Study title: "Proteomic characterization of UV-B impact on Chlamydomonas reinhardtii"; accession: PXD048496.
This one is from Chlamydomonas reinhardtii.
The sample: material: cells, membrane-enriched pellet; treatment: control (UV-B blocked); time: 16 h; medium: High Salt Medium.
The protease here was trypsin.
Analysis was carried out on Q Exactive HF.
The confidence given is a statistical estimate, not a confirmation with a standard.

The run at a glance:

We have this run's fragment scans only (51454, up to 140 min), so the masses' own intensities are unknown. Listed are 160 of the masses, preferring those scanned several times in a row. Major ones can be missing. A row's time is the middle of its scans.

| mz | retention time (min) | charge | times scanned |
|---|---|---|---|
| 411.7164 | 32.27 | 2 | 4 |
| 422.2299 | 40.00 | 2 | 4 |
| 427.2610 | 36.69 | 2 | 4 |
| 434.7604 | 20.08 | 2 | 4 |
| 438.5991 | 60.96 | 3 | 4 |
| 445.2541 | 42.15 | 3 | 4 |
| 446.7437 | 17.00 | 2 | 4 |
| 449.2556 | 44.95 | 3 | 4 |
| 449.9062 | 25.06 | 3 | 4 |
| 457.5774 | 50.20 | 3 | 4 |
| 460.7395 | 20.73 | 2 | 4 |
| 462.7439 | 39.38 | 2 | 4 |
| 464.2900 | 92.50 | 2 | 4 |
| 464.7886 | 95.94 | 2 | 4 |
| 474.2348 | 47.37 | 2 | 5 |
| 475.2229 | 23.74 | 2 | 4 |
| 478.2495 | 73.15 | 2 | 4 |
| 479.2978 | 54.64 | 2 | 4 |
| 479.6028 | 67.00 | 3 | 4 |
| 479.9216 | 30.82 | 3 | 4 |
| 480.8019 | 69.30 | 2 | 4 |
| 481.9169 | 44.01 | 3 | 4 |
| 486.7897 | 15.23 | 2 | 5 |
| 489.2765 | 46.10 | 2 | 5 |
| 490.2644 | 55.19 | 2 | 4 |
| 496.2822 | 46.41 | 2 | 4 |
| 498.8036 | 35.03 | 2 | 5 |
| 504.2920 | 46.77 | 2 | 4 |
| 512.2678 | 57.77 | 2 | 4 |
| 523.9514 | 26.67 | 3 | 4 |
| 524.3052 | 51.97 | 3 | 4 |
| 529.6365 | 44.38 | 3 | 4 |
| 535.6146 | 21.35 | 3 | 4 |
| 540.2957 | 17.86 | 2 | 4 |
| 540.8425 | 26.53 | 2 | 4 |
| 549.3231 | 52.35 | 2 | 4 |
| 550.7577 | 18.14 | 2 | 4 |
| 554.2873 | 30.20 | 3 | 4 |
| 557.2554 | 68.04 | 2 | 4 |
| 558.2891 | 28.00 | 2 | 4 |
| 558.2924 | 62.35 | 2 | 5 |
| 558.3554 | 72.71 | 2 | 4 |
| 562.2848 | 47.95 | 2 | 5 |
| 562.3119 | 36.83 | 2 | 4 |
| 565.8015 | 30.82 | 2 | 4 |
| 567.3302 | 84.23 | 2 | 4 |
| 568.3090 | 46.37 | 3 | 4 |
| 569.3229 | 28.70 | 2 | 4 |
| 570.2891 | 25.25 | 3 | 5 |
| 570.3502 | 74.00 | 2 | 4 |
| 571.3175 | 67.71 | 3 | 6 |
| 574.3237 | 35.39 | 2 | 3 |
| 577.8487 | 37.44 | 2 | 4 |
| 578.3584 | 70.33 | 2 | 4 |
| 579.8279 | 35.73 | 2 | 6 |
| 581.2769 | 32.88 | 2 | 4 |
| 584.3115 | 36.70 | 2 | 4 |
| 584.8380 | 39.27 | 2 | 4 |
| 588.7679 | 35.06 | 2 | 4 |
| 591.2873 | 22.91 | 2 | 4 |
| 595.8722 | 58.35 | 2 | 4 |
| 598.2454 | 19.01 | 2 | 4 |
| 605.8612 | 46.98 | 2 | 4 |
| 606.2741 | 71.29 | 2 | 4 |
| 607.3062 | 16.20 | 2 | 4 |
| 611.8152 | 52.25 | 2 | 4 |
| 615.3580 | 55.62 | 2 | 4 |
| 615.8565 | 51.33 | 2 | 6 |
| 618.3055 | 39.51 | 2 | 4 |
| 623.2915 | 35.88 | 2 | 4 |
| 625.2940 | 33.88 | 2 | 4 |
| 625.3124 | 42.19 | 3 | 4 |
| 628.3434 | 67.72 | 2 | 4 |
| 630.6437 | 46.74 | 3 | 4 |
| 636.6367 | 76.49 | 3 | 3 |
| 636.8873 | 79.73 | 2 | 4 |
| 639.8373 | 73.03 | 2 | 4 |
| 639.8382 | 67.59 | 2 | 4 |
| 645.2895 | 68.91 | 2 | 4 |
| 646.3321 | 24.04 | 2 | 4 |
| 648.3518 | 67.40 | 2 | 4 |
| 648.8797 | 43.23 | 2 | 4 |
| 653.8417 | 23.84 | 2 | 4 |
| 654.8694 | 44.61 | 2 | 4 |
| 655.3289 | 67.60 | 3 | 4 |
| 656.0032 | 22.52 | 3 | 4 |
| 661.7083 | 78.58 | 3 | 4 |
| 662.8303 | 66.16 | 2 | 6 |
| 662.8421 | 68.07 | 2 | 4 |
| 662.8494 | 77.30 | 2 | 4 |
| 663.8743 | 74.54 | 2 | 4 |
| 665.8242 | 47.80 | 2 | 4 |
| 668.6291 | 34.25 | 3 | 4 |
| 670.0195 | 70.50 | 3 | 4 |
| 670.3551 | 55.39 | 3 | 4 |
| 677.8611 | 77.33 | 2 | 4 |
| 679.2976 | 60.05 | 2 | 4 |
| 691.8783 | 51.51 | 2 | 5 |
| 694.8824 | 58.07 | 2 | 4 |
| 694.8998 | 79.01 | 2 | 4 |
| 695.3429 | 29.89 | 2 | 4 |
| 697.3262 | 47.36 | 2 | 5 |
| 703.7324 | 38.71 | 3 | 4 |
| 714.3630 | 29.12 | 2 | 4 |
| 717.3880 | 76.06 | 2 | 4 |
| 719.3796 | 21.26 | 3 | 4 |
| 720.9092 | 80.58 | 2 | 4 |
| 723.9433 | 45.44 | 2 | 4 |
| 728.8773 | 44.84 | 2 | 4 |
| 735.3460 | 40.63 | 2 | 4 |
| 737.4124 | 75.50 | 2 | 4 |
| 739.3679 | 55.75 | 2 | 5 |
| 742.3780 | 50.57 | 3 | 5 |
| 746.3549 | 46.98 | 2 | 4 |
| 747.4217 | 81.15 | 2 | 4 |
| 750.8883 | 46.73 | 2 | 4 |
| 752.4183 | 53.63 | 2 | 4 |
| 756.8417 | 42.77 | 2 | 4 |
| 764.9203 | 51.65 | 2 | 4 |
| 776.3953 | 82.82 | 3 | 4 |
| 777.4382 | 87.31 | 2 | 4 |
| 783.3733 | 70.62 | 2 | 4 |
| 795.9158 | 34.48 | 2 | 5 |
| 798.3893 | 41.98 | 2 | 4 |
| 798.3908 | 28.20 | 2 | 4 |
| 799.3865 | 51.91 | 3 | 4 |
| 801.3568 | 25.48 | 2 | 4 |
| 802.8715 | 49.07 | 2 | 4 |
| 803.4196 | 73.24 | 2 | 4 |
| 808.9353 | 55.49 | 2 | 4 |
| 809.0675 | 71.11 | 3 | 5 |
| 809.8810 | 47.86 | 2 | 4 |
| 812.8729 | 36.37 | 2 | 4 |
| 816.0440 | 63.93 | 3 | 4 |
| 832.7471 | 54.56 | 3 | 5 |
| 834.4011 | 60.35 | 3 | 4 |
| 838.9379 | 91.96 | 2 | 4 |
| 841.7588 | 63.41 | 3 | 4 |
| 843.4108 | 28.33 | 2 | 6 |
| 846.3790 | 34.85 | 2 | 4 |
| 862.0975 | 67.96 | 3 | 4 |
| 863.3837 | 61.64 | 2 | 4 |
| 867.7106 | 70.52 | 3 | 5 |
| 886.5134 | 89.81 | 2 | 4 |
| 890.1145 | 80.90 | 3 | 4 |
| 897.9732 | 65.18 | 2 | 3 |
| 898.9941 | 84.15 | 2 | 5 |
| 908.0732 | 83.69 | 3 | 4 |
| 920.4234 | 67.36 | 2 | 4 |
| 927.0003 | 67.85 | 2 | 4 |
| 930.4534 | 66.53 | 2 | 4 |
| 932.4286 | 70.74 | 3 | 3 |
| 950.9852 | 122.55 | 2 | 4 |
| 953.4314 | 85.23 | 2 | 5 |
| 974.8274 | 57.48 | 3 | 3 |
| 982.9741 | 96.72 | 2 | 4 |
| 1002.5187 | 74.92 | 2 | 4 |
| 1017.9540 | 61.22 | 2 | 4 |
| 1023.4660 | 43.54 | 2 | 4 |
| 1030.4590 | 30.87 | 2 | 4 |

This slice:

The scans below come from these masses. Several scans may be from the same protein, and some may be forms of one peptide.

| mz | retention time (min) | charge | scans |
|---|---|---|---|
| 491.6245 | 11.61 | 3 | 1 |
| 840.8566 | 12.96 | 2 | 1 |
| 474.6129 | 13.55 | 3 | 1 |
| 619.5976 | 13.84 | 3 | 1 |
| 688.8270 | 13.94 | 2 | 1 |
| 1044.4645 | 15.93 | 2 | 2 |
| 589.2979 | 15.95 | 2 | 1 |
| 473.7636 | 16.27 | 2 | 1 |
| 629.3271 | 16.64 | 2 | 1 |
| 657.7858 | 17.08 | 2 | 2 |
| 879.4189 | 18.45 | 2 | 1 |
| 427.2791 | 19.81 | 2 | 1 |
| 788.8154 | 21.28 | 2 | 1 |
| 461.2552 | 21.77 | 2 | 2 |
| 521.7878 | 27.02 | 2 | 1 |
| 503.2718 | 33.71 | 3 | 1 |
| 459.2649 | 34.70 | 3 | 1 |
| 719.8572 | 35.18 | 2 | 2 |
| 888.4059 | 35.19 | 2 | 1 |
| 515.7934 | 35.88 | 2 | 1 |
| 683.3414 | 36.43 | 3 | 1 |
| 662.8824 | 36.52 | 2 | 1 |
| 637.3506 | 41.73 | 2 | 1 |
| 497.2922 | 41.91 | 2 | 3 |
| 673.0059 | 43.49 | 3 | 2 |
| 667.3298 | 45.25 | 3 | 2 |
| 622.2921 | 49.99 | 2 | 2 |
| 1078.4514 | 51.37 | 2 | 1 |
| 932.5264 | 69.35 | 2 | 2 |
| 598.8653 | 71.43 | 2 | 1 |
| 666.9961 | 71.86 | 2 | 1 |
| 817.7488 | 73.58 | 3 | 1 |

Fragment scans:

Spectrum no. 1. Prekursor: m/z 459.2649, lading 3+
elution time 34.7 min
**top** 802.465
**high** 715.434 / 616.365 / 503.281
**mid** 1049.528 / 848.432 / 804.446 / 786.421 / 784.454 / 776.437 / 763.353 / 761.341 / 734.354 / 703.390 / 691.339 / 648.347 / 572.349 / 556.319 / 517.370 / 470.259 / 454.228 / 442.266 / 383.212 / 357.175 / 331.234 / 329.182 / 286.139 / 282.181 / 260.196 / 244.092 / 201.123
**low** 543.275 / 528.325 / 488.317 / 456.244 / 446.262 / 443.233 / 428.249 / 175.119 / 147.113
Match: SRAGAIFTIGAVGR
Chance of being right: 90%
Source protein: Golgi apparatus protein 1 (CHLRE_01g005050v5, A8JFZ2)
Peaks accounted for:
802.465 y(8)-H2O
786.421 b(8)-H2O
804.446 b(8)
556.319 b(6)
572.349 y(6)
703.390 b(7)
776.437 a(8)
175.119 y(1)
528.325 a(6)
443.233 b(5)
Probably co-isolated: ISVLGDALK, charge 2, m/z 458.28; its peaks: y(1) 147.113, b(2) 201.123, y(2) 260.196, y(3) 331.234, y(4) 446.262, y(5) 503.281, y(6) 616.365, y(7) 715.434

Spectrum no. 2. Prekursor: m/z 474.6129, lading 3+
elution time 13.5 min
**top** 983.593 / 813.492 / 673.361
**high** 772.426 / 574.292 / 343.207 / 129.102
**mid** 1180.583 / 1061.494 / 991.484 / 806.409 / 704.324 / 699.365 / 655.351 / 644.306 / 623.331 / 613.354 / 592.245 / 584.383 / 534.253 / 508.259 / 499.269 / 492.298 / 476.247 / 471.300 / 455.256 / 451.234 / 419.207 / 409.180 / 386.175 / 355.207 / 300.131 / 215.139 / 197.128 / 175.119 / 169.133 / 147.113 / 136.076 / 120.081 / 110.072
Match: PVNQGITQLKPAR
Chance of being right: 99%
Source protein: Ribosomal protein L15 (CHLRE_02g091100v5, A0A2K3E189)
Peaks accounted for:
983.593 y(9)
813.492 y(7)
343.207 y(3)
471.300 y(4)
175.119 y(1)
169.133 a(2)
584.383 y(5)
613.354 y(11)²⁺
492.298 y(9)²⁺
197.128 b(2)
300.131 internal NQG

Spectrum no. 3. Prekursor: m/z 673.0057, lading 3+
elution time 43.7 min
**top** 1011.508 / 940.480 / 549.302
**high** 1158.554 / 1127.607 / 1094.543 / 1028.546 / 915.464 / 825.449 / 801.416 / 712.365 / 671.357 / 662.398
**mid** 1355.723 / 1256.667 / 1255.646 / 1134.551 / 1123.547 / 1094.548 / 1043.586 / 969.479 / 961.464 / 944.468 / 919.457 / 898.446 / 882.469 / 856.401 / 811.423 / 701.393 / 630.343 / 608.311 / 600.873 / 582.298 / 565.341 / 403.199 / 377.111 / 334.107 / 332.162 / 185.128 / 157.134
Match: ATC[Carbamidomethyl]DTIVEVLNGGDATKPR
Chance of being right: 90%
Source protein: Uncharacterized protein (CHLRE_09g392867v5, A0A2K3DCH9)
Peaks accounted for:
1011.508 y(10)-NH3
915.464 y(9)
1028.546 y(10)
801.416 y(8)
1127.607 y(11)
1355.723 y(13)
1256.667 y(12)
898.446 y(9)-NH3
377.111 internal TC[Carbamidomethyl]D
Probably co-isolated: AIM[Oxidation]ADLYPSFAK, charge 2, m/z 671.84; its peaks: b(2) 185.128, b(3) 332.162, b(4) 403.199, y(5) 549.302, y(6) 712.365, y(7) 825.449, y(8) 940.480, y(10) 1158.554

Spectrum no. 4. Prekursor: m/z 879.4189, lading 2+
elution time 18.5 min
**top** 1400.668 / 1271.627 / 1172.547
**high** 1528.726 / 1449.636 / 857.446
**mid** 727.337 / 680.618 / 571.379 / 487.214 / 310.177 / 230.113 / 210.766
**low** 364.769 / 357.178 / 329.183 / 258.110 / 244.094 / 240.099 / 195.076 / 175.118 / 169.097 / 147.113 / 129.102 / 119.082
Match: TQQEVAEDYRLDYK
Chance of being right: 99%
Source protein: Golgi apparatus protein 1 (CHLRE_01g005050v5, A8JFZ2)
Peaks accounted for:
1172.547 y(9)
1271.627 y(10)
1400.668 y(11)
1528.726 y(12)
857.446 y(6)
230.113 b(2)
310.177 y(2)
487.214 b(4)
258.110 internal QE
357.178 internal QEV
240.099 internal QE-H2O
147.113 y(1)
129.102 y(1)-H2O

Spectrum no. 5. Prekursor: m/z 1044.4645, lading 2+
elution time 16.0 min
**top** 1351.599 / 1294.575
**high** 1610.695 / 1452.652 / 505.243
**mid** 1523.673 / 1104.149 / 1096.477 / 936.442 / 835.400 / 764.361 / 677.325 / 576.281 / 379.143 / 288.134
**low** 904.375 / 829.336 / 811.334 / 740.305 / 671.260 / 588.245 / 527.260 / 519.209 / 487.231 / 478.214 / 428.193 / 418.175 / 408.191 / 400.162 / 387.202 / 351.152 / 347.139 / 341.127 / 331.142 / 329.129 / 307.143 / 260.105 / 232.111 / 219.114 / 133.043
Match: FAC[Carbamidomethyl]VSATGPTC[Carbamidomethyl]TASTAPTC[Carbamidomethyl]K
Chance of being right: 99%
Source protein: Uncharacterized protein (CHLRE_09g392867v5, A0A2K3DCH9)
Peaks accounted for:
1351.599 y(13)
1294.575 y(12)
1452.652 y(14)
505.243 y(4)
764.361 y(7)
576.281 y(5)
379.143 b(3)
1523.673 y(15)
835.400 y(8)
677.325 y(6)
936.442 y(9)
1096.477 y(10)
307.143 y(2)
487.231 y(4)-H2O
133.043 imm(C(cam))
347.139 internal C[Carbamidomethyl]VS
418.175 internal AC[Carbamidomethyl]VS
478.214 b(4)
232.111 internal C[Carbamidomethyl]V-CO
408.191 y(3)
329.129 internal C[Carbamidomethyl]VS-H2O
331.142 internal AC[Carbamidomethyl]V
219.114 b(2)
260.105 internal C[Carbamidomethyl]V
351.152 a(3)

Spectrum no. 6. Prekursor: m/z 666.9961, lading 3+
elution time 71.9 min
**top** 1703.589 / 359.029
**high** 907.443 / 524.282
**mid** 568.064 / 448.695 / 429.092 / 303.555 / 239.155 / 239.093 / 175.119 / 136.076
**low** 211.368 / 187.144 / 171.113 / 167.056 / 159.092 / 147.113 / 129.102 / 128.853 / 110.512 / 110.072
Match: no reliable match

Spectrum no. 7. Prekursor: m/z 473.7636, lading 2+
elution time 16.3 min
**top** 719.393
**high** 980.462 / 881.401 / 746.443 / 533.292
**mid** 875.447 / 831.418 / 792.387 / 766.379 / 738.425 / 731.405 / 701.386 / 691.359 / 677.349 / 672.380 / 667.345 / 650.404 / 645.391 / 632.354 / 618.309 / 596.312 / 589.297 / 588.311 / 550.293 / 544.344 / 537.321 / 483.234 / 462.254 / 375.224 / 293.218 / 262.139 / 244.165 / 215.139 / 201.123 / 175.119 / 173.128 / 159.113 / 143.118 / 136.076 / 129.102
Match: AGVSVASLDK
Chance of being right: 99%
Source protein: Uncharacterized protein (CHLRE_09g392867v5, A0A2K3DCH9)
Peaks accounted for:
719.393 y(7)
533.292 y(5)
129.102 y(1)-H2O
462.254 y(4)
262.139 y(2)
701.386 y(7)-H2O
375.224 y(3)

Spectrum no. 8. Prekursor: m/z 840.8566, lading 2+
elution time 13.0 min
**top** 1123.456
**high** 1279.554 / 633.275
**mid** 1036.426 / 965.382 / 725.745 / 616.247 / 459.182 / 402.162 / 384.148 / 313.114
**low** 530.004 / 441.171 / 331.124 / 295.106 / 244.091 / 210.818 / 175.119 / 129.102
Match: [Formyl]-TNSAGVSAC[Carbamidomethyl]ATPSNC[Carbamidomethyl]R
Chance of being right: 85%
Source protein: Uncharacterized protein (CHLRE_09g392867v5, A0A2K3DCH9)
Peaks accounted for:
1123.456 y(10)
633.275 y(5)
1279.554 y(12)
965.382 y(8)
1036.426 y(9)
384.148 b(4)-H2O
459.182 b(5)
402.162 b(4)
313.114 b(3)-H2O
616.247 y(5)-NH3
441.171 b(5)-H2O
331.124 b(3)
175.119 y(1)
244.091 b(2)

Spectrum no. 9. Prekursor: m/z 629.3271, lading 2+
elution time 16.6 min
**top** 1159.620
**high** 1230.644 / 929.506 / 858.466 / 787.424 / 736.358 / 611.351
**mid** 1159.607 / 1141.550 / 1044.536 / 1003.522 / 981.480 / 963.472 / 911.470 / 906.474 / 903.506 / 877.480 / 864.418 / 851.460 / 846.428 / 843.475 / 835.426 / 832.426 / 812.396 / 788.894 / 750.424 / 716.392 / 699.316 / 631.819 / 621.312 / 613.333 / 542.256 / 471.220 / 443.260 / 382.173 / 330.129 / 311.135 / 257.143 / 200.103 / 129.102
Match: GAAT[Formyl]AAAVANTSPK
Chance of being right: 25%
Alternative assignments: [Formyl]-GAATAAAVANTSPK (prob. 15%)
Same sequence; the site is what is uncertain.
Source protein: Uncharacterized protein (CHLRE_09g392867v5, A0A2K3DCH9), if the peptide is right
Peaks accounted for (first sequence):
858.466 y(9)
787.424 y(8)
929.506 y(10)
311.135 b(4)-H2O
382.173 b(5)-H2O
200.103 b(3)
716.392 y(7)
542.256 b(7)
471.220 b(6)
129.102 y(1)-H2O

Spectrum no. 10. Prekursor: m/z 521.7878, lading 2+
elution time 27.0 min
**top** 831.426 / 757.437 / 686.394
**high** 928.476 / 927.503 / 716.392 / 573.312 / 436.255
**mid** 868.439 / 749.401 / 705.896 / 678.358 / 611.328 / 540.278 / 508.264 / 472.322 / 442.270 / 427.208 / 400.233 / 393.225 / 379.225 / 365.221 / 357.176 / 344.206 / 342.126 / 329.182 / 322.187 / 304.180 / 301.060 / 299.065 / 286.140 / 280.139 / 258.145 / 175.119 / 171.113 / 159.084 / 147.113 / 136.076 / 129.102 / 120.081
Match: AVADAFVPPR
Chance of being right: 40%
Alternative assignments: AVDAAFVPPR (prob. 5%)
The peaks leave doubt about the order of one residue pair.
Source protein: EF-hand domain-containing protein (CHLRE_02g115600v5, A0A2K3E3A3), if the peptide is right
Peaks accounted for (first sequence):
686.394 y(6)
868.439 b(9)
175.119 y(1)
357.176 b(4)
120.081 imm(F)
329.182 a(4)
171.113 b(2)

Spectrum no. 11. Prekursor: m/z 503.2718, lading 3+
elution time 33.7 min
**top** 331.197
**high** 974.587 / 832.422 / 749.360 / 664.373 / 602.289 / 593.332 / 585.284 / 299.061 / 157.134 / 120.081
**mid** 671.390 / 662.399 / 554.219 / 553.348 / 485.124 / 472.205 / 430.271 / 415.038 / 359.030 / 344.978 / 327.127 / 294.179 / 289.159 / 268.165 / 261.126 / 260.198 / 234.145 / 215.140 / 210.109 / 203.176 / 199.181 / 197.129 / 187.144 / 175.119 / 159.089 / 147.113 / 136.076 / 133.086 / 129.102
Match: ALTLADGTTAYVPSK
Chance of being right: 90%
Source protein: Uncharacterized protein (CHLRE_09g392867v5, A0A2K3DCH9)
Peaks accounted for:
331.197 y(3)
664.373 y(6)
593.332 y(5)
157.134 a(2)
430.271 y(4)
136.076 imm(Y)
129.102 y(1)-H2O
234.145 y(2)
147.113 y(1)
268.165 b(3)-H2O

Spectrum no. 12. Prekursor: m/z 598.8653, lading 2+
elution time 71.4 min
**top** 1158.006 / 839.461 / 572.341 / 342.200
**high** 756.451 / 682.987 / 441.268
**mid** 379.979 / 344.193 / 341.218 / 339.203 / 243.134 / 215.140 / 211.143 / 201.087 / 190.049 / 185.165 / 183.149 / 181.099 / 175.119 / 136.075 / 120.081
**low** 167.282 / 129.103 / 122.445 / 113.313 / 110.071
Match: [Formyl]-TIVVALPIQSK
Chance of being right: 40%
Source protein: Uncharacterized protein (CHLRE_09g392867v5, A0A2K3DCH9), if the peptide is right
Peaks accounted for:
572.341 y(5)
342.200 b(3)
756.451 y(7)
441.268 b(4)
243.134 b(2)
339.203 internal PIQ
344.193 y(3)-H2O
215.140 a(2)
183.149 internal LP-CO
211.143 internal LP
129.103 y(1)-H2O

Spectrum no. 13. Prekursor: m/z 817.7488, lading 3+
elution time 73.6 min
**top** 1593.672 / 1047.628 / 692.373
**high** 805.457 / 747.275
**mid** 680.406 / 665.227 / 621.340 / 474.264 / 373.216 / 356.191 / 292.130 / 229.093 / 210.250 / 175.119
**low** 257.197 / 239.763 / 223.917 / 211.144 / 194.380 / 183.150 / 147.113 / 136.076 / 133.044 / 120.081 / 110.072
Match: LPAPSTITTGNTC[Carbamidomethyl]ANFLAFTPTR
Chance of being right: 90%
Source protein: Uncharacterized protein (CHLRE_09g392867v5, A0A2K3DCH9)
Peaks accounted for:
692.373 y(6)
805.457 y(7)
621.340 y(5)
680.406 b(7)
474.264 y(4)
373.216 y(3)
356.191 y(3)-NH3
175.119 y(1)
211.144 b(2)
183.150 a(2)
120.081 imm(F)
133.044 imm(C(cam))

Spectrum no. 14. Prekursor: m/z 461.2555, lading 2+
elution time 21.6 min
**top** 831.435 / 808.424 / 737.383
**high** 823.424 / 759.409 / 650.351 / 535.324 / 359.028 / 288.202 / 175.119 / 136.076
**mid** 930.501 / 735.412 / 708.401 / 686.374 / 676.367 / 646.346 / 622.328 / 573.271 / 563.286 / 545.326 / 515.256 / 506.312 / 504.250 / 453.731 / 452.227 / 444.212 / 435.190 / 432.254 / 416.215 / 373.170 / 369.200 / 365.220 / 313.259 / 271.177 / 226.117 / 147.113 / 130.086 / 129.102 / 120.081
Match: IASDGLFAK
Chance of being right: 99%
Source protein: Hydroxyproline-rich cell wall protein (CHLRE_16g693600v5, A0A2K3CSD7)
Peaks accounted for:
737.383 y(7)
808.424 y(8)
650.351 y(6)
535.324 y(5)
365.220 y(3)
129.102 y(1)-H2O
120.081 imm(F)
147.113 y(1)
373.170 internal SDGL
444.212 b(5)
416.215 a(5)
369.200 y(7)²⁺
130.086 y(1)-NH3

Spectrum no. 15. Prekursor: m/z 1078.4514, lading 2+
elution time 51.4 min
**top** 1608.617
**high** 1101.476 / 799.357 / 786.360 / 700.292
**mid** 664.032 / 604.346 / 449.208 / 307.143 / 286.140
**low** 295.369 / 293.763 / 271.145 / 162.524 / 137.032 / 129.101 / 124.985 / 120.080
Match: YDIGVFSNC[Carbamidomethyl]EGDVETYC[Carbamidomethyl]K
Chance of being right: 90%
Source protein: Golgi apparatus protein 1 (CHLRE_01g005050v5, A8JFZ2)
Peaks accounted for:
1608.617 y(13)
700.292 y(5)
799.357 y(6)
307.143 y(2)
449.208 b(4)
286.140 internal DIG
120.080 imm(F)
129.101 y(1)-H2O

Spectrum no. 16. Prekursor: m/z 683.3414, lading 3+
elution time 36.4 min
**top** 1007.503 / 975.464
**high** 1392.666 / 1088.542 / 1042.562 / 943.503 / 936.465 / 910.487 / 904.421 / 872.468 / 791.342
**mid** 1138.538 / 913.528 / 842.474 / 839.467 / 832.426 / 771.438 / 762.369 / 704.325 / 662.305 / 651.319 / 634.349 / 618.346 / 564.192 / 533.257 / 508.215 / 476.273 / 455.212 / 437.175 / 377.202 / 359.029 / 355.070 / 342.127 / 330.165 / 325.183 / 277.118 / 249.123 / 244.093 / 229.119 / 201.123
Match: MC[Carbamidomethyl]AGSGTAAAKAVADAFVPPR
Chance of being right: 40%
Source protein: EF-hand domain-containing protein (CHLRE_02g115600v5, A0A2K3E3A3), if the peptide is right
Peaks accounted for:
1042.562 y(10)
872.468 y(8)
771.438 y(16)²⁺
564.192 b(6)

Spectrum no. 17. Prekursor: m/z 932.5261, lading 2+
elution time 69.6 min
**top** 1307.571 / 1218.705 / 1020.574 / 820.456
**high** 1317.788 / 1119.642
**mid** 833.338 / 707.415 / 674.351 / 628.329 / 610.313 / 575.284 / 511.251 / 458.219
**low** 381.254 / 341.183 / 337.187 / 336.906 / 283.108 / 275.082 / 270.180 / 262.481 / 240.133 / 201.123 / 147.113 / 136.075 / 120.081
Match: ATSTSVVVVSLPAASTFVK
Chance of being right: 90%
Source protein: Uncharacterized protein (CHLRE_09g392867v5, A0A2K3DCH9)
Peaks accounted for:
820.456 y(8)
1218.705 y(12)
1020.574 y(10)
1119.642 y(11)
1317.788 y(13)
575.284 internal PAASTF
628.329 b(7)-H2O
240.133 internal PAA
201.123 internal SL
120.081 imm(F)
147.113 y(1)

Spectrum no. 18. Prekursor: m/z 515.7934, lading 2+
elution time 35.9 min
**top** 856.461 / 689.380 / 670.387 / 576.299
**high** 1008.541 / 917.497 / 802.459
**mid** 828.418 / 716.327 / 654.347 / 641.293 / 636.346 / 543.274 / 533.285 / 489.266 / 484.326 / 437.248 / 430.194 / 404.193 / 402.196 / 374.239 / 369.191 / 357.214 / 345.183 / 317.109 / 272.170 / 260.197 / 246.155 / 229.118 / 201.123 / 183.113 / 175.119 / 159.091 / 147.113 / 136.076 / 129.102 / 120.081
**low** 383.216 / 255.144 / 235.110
Match: LDILSDNIK
Chance of being right: 99%
Source protein: Hydroxyproline-rich cell wall protein (CHLRE_16g693600v5, A0A2K3CSD7)
Peaks accounted for:
689.380 y(6)
576.299 y(5)
802.459 y(7)
917.497 y(8)
229.118 b(2)
489.266 y(4)
201.123 a(2)
430.194 internal LSDN
317.109 internal SDN
129.102 y(1)-H2O
374.239 y(3)
147.113 y(1)
260.197 y(2)
357.214 y(3)-NH3

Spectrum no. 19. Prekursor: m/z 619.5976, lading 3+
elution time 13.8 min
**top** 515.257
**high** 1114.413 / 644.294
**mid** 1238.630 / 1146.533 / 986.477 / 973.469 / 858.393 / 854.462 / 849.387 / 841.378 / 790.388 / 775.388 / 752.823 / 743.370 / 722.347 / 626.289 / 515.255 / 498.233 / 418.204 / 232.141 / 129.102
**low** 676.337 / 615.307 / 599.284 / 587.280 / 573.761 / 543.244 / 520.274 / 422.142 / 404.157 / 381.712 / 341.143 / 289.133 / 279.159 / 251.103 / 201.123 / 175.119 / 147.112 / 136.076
Match: GDVEM[Oxidation]YC[Carbamidomethyl]KDVEPGEGR
Chance of being right: 99%
Source protein: Golgi apparatus protein 1 (CHLRE_01g005050v5, A8JFZ2)
Peaks accounted for:
515.257 y(5)
1114.413 b(9)
644.294 y(6)
418.204 y(4)
743.370 y(7)
858.393 y(8)
1146.533 y(10)
841.378 y(8)-NH3
986.477 y(9)
626.289 y(6)-H2O
498.233 y(5)-NH3
232.141 y(2)
175.119 y(1)
573.761 y(10)²⁺
404.157 internal C[Carbamidomethyl]KD
136.076 imm(Y)
289.133 internal C[Carbamidomethyl]K
341.143 internal PGEG

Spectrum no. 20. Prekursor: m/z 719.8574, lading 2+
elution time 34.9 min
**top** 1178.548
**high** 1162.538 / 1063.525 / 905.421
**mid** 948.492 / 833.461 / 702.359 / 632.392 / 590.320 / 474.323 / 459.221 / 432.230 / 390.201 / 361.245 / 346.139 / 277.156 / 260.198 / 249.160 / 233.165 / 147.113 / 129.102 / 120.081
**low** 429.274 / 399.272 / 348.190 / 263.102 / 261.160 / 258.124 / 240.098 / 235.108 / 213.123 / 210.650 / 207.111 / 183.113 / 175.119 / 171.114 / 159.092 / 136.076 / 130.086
Match: LFDDDNSGTITIK
Chance of being right: 99%
Source protein: Caltractin (P05434)
Peaks accounted for:
1178.548 y(11)
1063.525 y(10)
233.165 a(2)
948.492 y(9)
833.461 y(8)
120.081 imm(F)
361.245 y(3)
474.323 y(4)
632.392 y(6)
260.198 y(2)
147.113 y(1)
129.102 y(1)-H2O
261.160 b(2)
235.108 internal FD-CO
348.190 a(3)
263.102 internal FD
130.086 y(1)-NH3

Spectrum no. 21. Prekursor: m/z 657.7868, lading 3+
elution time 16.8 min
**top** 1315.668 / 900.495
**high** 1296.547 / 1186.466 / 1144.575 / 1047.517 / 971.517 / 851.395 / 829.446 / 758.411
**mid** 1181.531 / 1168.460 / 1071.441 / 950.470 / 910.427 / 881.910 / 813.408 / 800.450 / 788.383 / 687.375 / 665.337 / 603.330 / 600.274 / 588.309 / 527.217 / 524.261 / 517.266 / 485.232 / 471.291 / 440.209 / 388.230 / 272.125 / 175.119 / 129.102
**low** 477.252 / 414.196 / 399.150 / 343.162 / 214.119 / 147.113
Match: unknown

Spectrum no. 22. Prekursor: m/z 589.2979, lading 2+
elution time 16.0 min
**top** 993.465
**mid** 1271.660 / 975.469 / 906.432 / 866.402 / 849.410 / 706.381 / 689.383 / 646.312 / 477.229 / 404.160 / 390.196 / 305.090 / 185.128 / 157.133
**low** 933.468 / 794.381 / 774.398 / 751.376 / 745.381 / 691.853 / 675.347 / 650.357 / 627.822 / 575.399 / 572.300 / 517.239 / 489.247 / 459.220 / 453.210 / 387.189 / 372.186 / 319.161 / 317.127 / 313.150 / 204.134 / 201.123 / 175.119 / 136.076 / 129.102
Match: AISGC[Carbamidomethyl]VLSADGK
Chance of being right: 99%
Source protein: Uncharacterized protein (CHLRE_09g392867v5, A0A2K3DCH9)
Peaks accounted for:
993.465 y(10)
477.229 y(5)
689.383 y(7)
157.133 a(2)
906.432 y(9)
849.410 y(8)
305.090 internal SGC[Carbamidomethyl]
390.196 y(4)
185.128 b(2)
404.160 internal SGC[Carbamidomethyl]V
319.161 y(3)
204.134 y(2)
459.220 y(5)-H2O
572.300 y(6)-H2O
201.123 internal IS
129.102 y(1)-H2O
387.189 internal LSAD
372.186 y(4)-H2O
317.127 internal GC[Carbamidomethyl]V

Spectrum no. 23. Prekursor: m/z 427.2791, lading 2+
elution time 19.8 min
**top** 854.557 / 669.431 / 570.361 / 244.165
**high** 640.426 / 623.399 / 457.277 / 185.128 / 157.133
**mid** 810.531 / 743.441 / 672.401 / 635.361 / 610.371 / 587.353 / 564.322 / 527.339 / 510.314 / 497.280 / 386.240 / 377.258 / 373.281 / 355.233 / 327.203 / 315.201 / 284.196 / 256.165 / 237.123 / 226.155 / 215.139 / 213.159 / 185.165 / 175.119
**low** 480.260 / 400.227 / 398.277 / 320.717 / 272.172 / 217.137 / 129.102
Match: ALVLAAAPK
Chance of being right: 99%
Source protein: Golgi apparatus protein 1 (CHLRE_01g005050v5, A8JFZ2)
Peaks accounted for:
570.361 y(6)
669.431 y(7)
244.165 y(2)
457.277 y(5)
157.133 a(2)
185.128 b(2)
284.196 b(3)
315.201 y(3)
327.203 internal LAAA
355.233 internal VLAA
185.165 internal LV-CO
256.165 internal LAA
386.240 y(4)
226.155 y(2)-H2O
213.159 internal LV
129.102 y(1)-H2O

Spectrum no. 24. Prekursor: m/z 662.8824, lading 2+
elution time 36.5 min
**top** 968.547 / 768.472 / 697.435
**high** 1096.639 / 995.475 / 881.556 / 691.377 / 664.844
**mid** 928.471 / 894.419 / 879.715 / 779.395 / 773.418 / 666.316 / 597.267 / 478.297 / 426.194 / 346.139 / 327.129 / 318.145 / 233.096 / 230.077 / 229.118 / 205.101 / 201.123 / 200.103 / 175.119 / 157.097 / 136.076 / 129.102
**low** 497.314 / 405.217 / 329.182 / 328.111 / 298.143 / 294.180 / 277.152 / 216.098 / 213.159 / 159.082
Match: VESQLAPALLQR
Chance of being right: 90%
Source protein: a variant or close relative of RAP domain-containing protein (CHLRE_15g638050v5, A0A2K3CWT5)
Peaks accounted for:
697.435 y(6)
768.472 y(7)
1096.639 y(10)
881.556 y(8)
779.395 b(8)-NH3
175.119 y(1)
229.118 b(2)
426.194 b(4)-H2O
201.123 a(2)
298.143 b(3)-H2O
329.182 internal SQL
216.098 internal SQ

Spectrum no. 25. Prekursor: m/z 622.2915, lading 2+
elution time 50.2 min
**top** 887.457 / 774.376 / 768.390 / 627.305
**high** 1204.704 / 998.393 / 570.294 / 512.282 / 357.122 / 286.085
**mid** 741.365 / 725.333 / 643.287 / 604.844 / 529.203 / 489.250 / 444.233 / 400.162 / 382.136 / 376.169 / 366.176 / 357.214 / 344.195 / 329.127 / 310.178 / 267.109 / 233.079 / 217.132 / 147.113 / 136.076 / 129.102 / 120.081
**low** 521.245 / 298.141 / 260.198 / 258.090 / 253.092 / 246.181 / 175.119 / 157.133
Match: C[Pyro-carbamidomethyl]AAALFDHEVK
Chance of being right: 70%
Source protein: Golgi apparatus protein 1 (CHLRE_01g005050v5, A8JFZ2), if the peptide is right
Peaks accounted for:
774.376 y(6)
887.457 y(7)
627.305 y(5)
286.085 b(3)
357.122 b(4)
998.393 b(9)
512.282 y(4)
529.203 internal FDHE
444.233 y(7)²⁺
382.136 internal DHE
400.162 internal FDH
329.127 a(4)
120.081 imm(F)
129.102 y(1)-H2O
267.109 internal HE
147.113 y(1)
357.214 y(3)-H2O
366.176 internal HEV
246.181 y(2)
258.090 a(3)
253.092 internal DH

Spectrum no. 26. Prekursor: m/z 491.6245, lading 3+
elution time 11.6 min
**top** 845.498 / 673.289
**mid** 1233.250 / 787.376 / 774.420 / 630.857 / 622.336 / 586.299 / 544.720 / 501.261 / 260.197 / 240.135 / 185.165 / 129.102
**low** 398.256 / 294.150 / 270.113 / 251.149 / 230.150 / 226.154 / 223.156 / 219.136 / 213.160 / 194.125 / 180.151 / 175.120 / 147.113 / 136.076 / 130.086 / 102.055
Match: LVGTEKPHTLHIK
Chance of being right: 90%
Source protein: Golgi apparatus protein 1 (CHLRE_01g005050v5, A8JFZ2)
Peaks accounted for:
845.498 y(7)
185.165 a(2)
630.857 y(11)²⁺
129.102 y(1)-H2O
260.197 y(2)
213.160 b(2)
251.149 internal LH
147.113 y(1)
130.086 y(1)-NH3
226.154 internal KP
223.156 internal LH-CO
102.055 imm(E)

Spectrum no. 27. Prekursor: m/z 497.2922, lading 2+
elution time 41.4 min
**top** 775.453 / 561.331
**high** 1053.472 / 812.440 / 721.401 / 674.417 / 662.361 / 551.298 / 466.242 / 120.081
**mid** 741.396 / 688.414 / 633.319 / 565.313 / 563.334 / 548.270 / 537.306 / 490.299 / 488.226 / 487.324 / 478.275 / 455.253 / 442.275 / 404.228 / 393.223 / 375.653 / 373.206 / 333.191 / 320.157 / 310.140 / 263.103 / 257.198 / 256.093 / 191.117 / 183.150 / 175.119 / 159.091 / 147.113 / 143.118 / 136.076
Match: AFTLALTTR
Chance of being right: 99%
Source protein: Uncharacterized protein (CHLRE_02g143635v5, A0A2K3E3Y2)
Peaks accounted for:
775.453 y(7)
561.331 y(5)
674.417 y(6)
120.081 imm(F)
175.119 y(1)
490.299 y(4)
191.117 a(2)
320.157 b(3)

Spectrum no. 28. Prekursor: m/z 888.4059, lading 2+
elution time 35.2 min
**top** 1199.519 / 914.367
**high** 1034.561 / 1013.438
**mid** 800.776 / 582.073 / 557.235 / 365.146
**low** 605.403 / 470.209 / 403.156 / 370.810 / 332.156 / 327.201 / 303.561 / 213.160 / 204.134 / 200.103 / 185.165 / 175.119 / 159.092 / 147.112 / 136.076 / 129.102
Match: VLNSYWVNQDSC[Carbamidomethyl]YK
Chance of being right: 99%
Source protein: Ribosomal protein L15 (CHLRE_02g091100v5, A0A2K3E189)
Peaks accounted for:
1199.519 y(9)
914.367 y(7)
1013.438 y(8)
557.235 y(4)
365.146 internal NSY
470.209 y(3)
185.165 a(2)
213.160 b(2)
327.201 b(3)
129.102 y(1)-H2O
159.092 imm(W)
147.112 y(1)
136.076 imm(Y)

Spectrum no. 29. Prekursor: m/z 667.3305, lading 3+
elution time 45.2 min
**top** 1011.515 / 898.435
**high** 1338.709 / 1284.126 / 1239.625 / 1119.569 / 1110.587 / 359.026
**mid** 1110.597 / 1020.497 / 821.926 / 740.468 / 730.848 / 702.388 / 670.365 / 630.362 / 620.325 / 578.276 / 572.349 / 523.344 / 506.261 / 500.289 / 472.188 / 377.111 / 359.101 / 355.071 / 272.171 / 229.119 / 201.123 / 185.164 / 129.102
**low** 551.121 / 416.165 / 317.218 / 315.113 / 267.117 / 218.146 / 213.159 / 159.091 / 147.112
Match: ATC[Carbamidomethyl]DTIVEVLN[Ammonia-loss]GGDATKPR
Chance of being right: 35%
Source protein: Uncharacterized protein (CHLRE_09g392867v5, A0A2K3DCH9), if the peptide is right
Peaks accounted for:
1011.515 y(10)
898.435 y(9)
1110.587 y(11)
1239.625 y(12)
1338.709 y(13)
506.261 y(10)²⁺
377.111 internal TC[Carbamidomethyl]D
620.325 y(12)²⁺
572.349 y(5)
229.119 internal VE
185.164 internal IV-CO
201.123 internal VE-CO
359.101 internal TC[Carbamidomethyl]D-H2O
272.171 y(2)
213.159 internal IV
315.113 b(3)-H2O

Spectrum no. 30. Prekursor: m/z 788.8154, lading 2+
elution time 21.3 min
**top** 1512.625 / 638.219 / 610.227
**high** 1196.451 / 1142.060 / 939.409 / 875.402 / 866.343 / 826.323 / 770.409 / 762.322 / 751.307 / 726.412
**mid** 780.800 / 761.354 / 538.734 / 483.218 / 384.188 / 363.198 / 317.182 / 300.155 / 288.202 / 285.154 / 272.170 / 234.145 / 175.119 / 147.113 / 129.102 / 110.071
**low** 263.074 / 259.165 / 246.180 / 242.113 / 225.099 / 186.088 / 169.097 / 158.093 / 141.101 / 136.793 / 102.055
Match: C[Pyro-carbamidomethyl]LEDHIDNTDM[Oxidation]SK
Chance of being right: 70%
Source protein: Golgi apparatus protein 1 (CHLRE_01g005050v5, A8JFZ2), if the peptide is right
Peaks accounted for:
638.219 b(5)
610.227 a(5)
1196.451 b(10)
939.409 y(8)
762.322 y(7)-CH4SO
751.307 b(6)
826.323 y(7)
866.343 b(7)
538.734 y(9)²⁺
317.182 y(3)-CH4SO
129.102 y(1)-H2O
234.145 y(2)
110.071 imm(H)
147.113 y(1)
102.055 imm(E)

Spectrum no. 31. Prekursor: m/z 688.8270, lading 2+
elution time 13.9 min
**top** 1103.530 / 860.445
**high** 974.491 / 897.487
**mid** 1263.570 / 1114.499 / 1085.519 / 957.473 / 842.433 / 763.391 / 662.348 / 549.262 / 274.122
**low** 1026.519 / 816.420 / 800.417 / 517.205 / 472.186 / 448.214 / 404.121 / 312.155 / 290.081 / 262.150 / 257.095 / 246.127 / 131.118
Match: LC[Carbamidomethyl]ENPTLTGESR
Chance of being right: 99%
Source protein: Thylakoid lumenal 17.4 kDa protein, chloroplastic (CHLRE_09g404000v5, A0A2K3DCL9)
Peaks accounted for:
860.445 y(8)
1103.530 y(10)
974.491 y(9)
549.262 y(5)
1085.519 y(10)-H2O
842.433 y(8)-H2O
763.391 y(7)
274.122 b(2)
1263.570 y(11)
662.348 y(6)
448.214 y(4)
404.121 internal C[Carbamidomethyl]EN
262.150 y(2)
290.081 internal C[Carbamidomethyl]E
246.127 a(2)
517.205 b(4)

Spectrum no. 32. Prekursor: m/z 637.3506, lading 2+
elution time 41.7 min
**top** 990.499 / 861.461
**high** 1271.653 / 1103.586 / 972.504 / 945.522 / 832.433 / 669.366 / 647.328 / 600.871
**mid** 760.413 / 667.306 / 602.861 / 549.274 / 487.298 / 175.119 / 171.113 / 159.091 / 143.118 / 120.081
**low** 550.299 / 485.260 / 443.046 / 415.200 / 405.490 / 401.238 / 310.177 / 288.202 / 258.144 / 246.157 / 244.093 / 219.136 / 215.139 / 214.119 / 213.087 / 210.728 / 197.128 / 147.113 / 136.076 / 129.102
Match: AVLETLC[Carbamidomethyl]GAALR
Chance of being right: 99%
Source protein: a variant or close relative of RAP domain-containing protein (CHLRE_15g638050v5, A0A2K3CWT5)
Peaks accounted for:
861.461 y(8)
990.499 y(9)
647.328 y(6)
1103.586 y(10)
760.413 y(7)
487.298 y(5)
175.119 y(1)
171.113 b(2)
143.118 a(2)
288.202 y(2)
215.139 internal TL
197.128 internal TL-H2O

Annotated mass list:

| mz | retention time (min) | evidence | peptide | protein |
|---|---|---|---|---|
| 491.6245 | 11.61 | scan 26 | LVGTEKPHTLHIK | Golgi apparatus protein 1 (A8JFZ2) |
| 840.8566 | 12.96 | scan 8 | [Formyl]-TNSAGVSAC[Carbamidomethyl]ATPSNC[Carbamidomethyl]R | Uncharacterized protein (A0A2K3DCH9) |
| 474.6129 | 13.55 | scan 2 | PVNQGITQLKPAR | Ribosomal protein L15 (A0A2K3E189) |
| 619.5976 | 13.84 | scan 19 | GDVEM[Oxidation]YC[Carbamidomethyl]KDVEPGEGR | Golgi apparatus protein 1 (A8JFZ2) |
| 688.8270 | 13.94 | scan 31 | LC[Carbamidomethyl]ENPTLTGESR | Thylakoid lumenal 17.4 kDa protein, chloroplastic (A0A2K3DCL9) |
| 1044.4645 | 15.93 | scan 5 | FAC[Carbamidomethyl]VSATGPTC[Carbamidomethyl]TASTAPTC[Carbamidomethyl]K | Uncharacterized protein (A0A2K3DCH9) |
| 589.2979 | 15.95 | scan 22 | AISGC[Carbamidomethyl]VLSADGK | Uncharacterized protein (A0A2K3DCH9) |
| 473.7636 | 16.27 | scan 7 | AGVSVASLDK | Uncharacterized protein (A0A2K3DCH9) |
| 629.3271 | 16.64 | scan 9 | GAAT[Formyl]AAAVANTSPK (only a guess) | Uncharacterized protein (A0A2K3DCH9), if the peptide is right |
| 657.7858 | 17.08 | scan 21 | unassigned | - |
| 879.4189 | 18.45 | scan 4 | TQQEVAEDYRLDYK | Golgi apparatus protein 1 (A8JFZ2) |
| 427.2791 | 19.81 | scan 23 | ALVLAAAPK | Golgi apparatus protein 1 (A8JFZ2) |
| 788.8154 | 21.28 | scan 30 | C[Pyro-carbamidomethyl]LEDHIDNTDM[Oxidation]SK (uncertain) | Golgi apparatus protein 1 (A8JFZ2), if the peptide is right |
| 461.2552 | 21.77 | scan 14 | IASDGLFAK | Hydroxyproline-rich cell wall protein (A0A2K3CSD7) |
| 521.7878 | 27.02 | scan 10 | AVADAFVPPR (only a guess) | EF-hand domain-containing protein (A0A2K3E3A3), if the peptide is right |
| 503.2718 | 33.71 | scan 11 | ALTLADGTTAYVPSK | Uncharacterized protein (A0A2K3DCH9) |
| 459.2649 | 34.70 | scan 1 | SRAGAIFTIGAVGR | Golgi apparatus protein 1 (A8JFZ2) |
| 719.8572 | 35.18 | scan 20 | LFDDDNSGTITIK | Caltractin (P05434) |
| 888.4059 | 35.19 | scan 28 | VLNSYWVNQDSC[Carbamidomethyl]YK | Ribosomal protein L15 (A0A2K3E189) |
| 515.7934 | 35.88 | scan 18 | LDILSDNIK | Hydroxyproline-rich cell wall protein (A0A2K3CSD7) |
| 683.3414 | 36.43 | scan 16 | MC[Carbamidomethyl]AGSGTAAAKAVADAFVPPR (only a guess) | EF-hand domain-containing protein (A0A2K3E3A3), if the peptide is right |
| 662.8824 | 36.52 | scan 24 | VESQLAPALLQR | a variant or close relative of RAP domain-containing protein (A0A2K3CWT5) |
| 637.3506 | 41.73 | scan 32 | AVLETLC[Carbamidomethyl]GAALR | a variant or close relative of RAP domain-containing protein (A0A2K3CWT5) |
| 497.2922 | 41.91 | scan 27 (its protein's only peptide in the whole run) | AFTLALTTR | Uncharacterized protein (A0A2K3E3Y2) (rests on one peptide) |
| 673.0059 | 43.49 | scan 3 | ATC[Carbamidomethyl]DTIVEVLNGGDATKPR | Uncharacterized protein (A0A2K3DCH9) |
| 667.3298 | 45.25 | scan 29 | ATC[Carbamidomethyl]DTIVEVLN[Ammonia-loss]GGDATKPR (only a guess) | Uncharacterized protein (A0A2K3DCH9), if the peptide is right |
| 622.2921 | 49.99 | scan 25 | C[Pyro-carbamidomethyl]AAALFDHEVK (uncertain) | Golgi apparatus protein 1 (A8JFZ2), if the peptide is right |
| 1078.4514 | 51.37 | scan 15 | YDIGVFSNC[Carbamidomethyl]EGDVETYC[Carbamidomethyl]K | Golgi apparatus protein 1 (A8JFZ2) |
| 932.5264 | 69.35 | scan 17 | ATSTSVVVVSLPAASTFVK | Uncharacterized protein (A0A2K3DCH9) |
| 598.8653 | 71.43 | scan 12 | [Formyl]-TIVVALPIQSK (only a guess) | Uncharacterized protein (A0A2K3DCH9), if the peptide is right |
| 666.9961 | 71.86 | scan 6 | unassigned | - |
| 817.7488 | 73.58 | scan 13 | LPAPSTITTGNTC[Carbamidomethyl]ANFLAFTPTR | Uncharacterized protein (A0A2K3DCH9) |

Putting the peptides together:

- Scans 1, 4, 15, 19, 23 and 26: 6 peptides of Golgi apparatus protein 1 (CHLRE_01g005050v5, A8JFZ2). These scans cover residues 170-183, 555-570, 663-680, 746-759, 777-785 and 854-866 of its 870 residues. Scans 25 and 30 may belong here too.
- Scans 2 and 28: 2 peptides of Ribosomal protein L15 (CHLRE_02g091100v5, A0A2K3E189). These scans cover residues 112-124 and 143-156 of its 232 residues.
- Scans 3, 5, 7, 8, 11, 13, 17 and 22: 8 peptides of Uncharacterized protein (CHLRE_09g392867v5, A0A2K3DCH9). These scans cover residues 345-356, 1037-1055, 1395-1413, 1502-1511, 2090-2109, 2506-2528, 2641-2656 and 3845-3859 of its 4389 residues. Scans 9, 12 and 29 may belong here too.
- Scans 14 and 18: 2 peptides of Hydroxyproline-rich cell wall protein (CHLRE_16g693600v5, A0A2K3CSD7). These scans cover residues 35-43 and 145-153 of its 385 residues.
- Scans 24 and 32: 2 peptides of RAP domain-containing protein (CHLRE_15g638050v5, A0A2K3CWT5) or of its close relatives.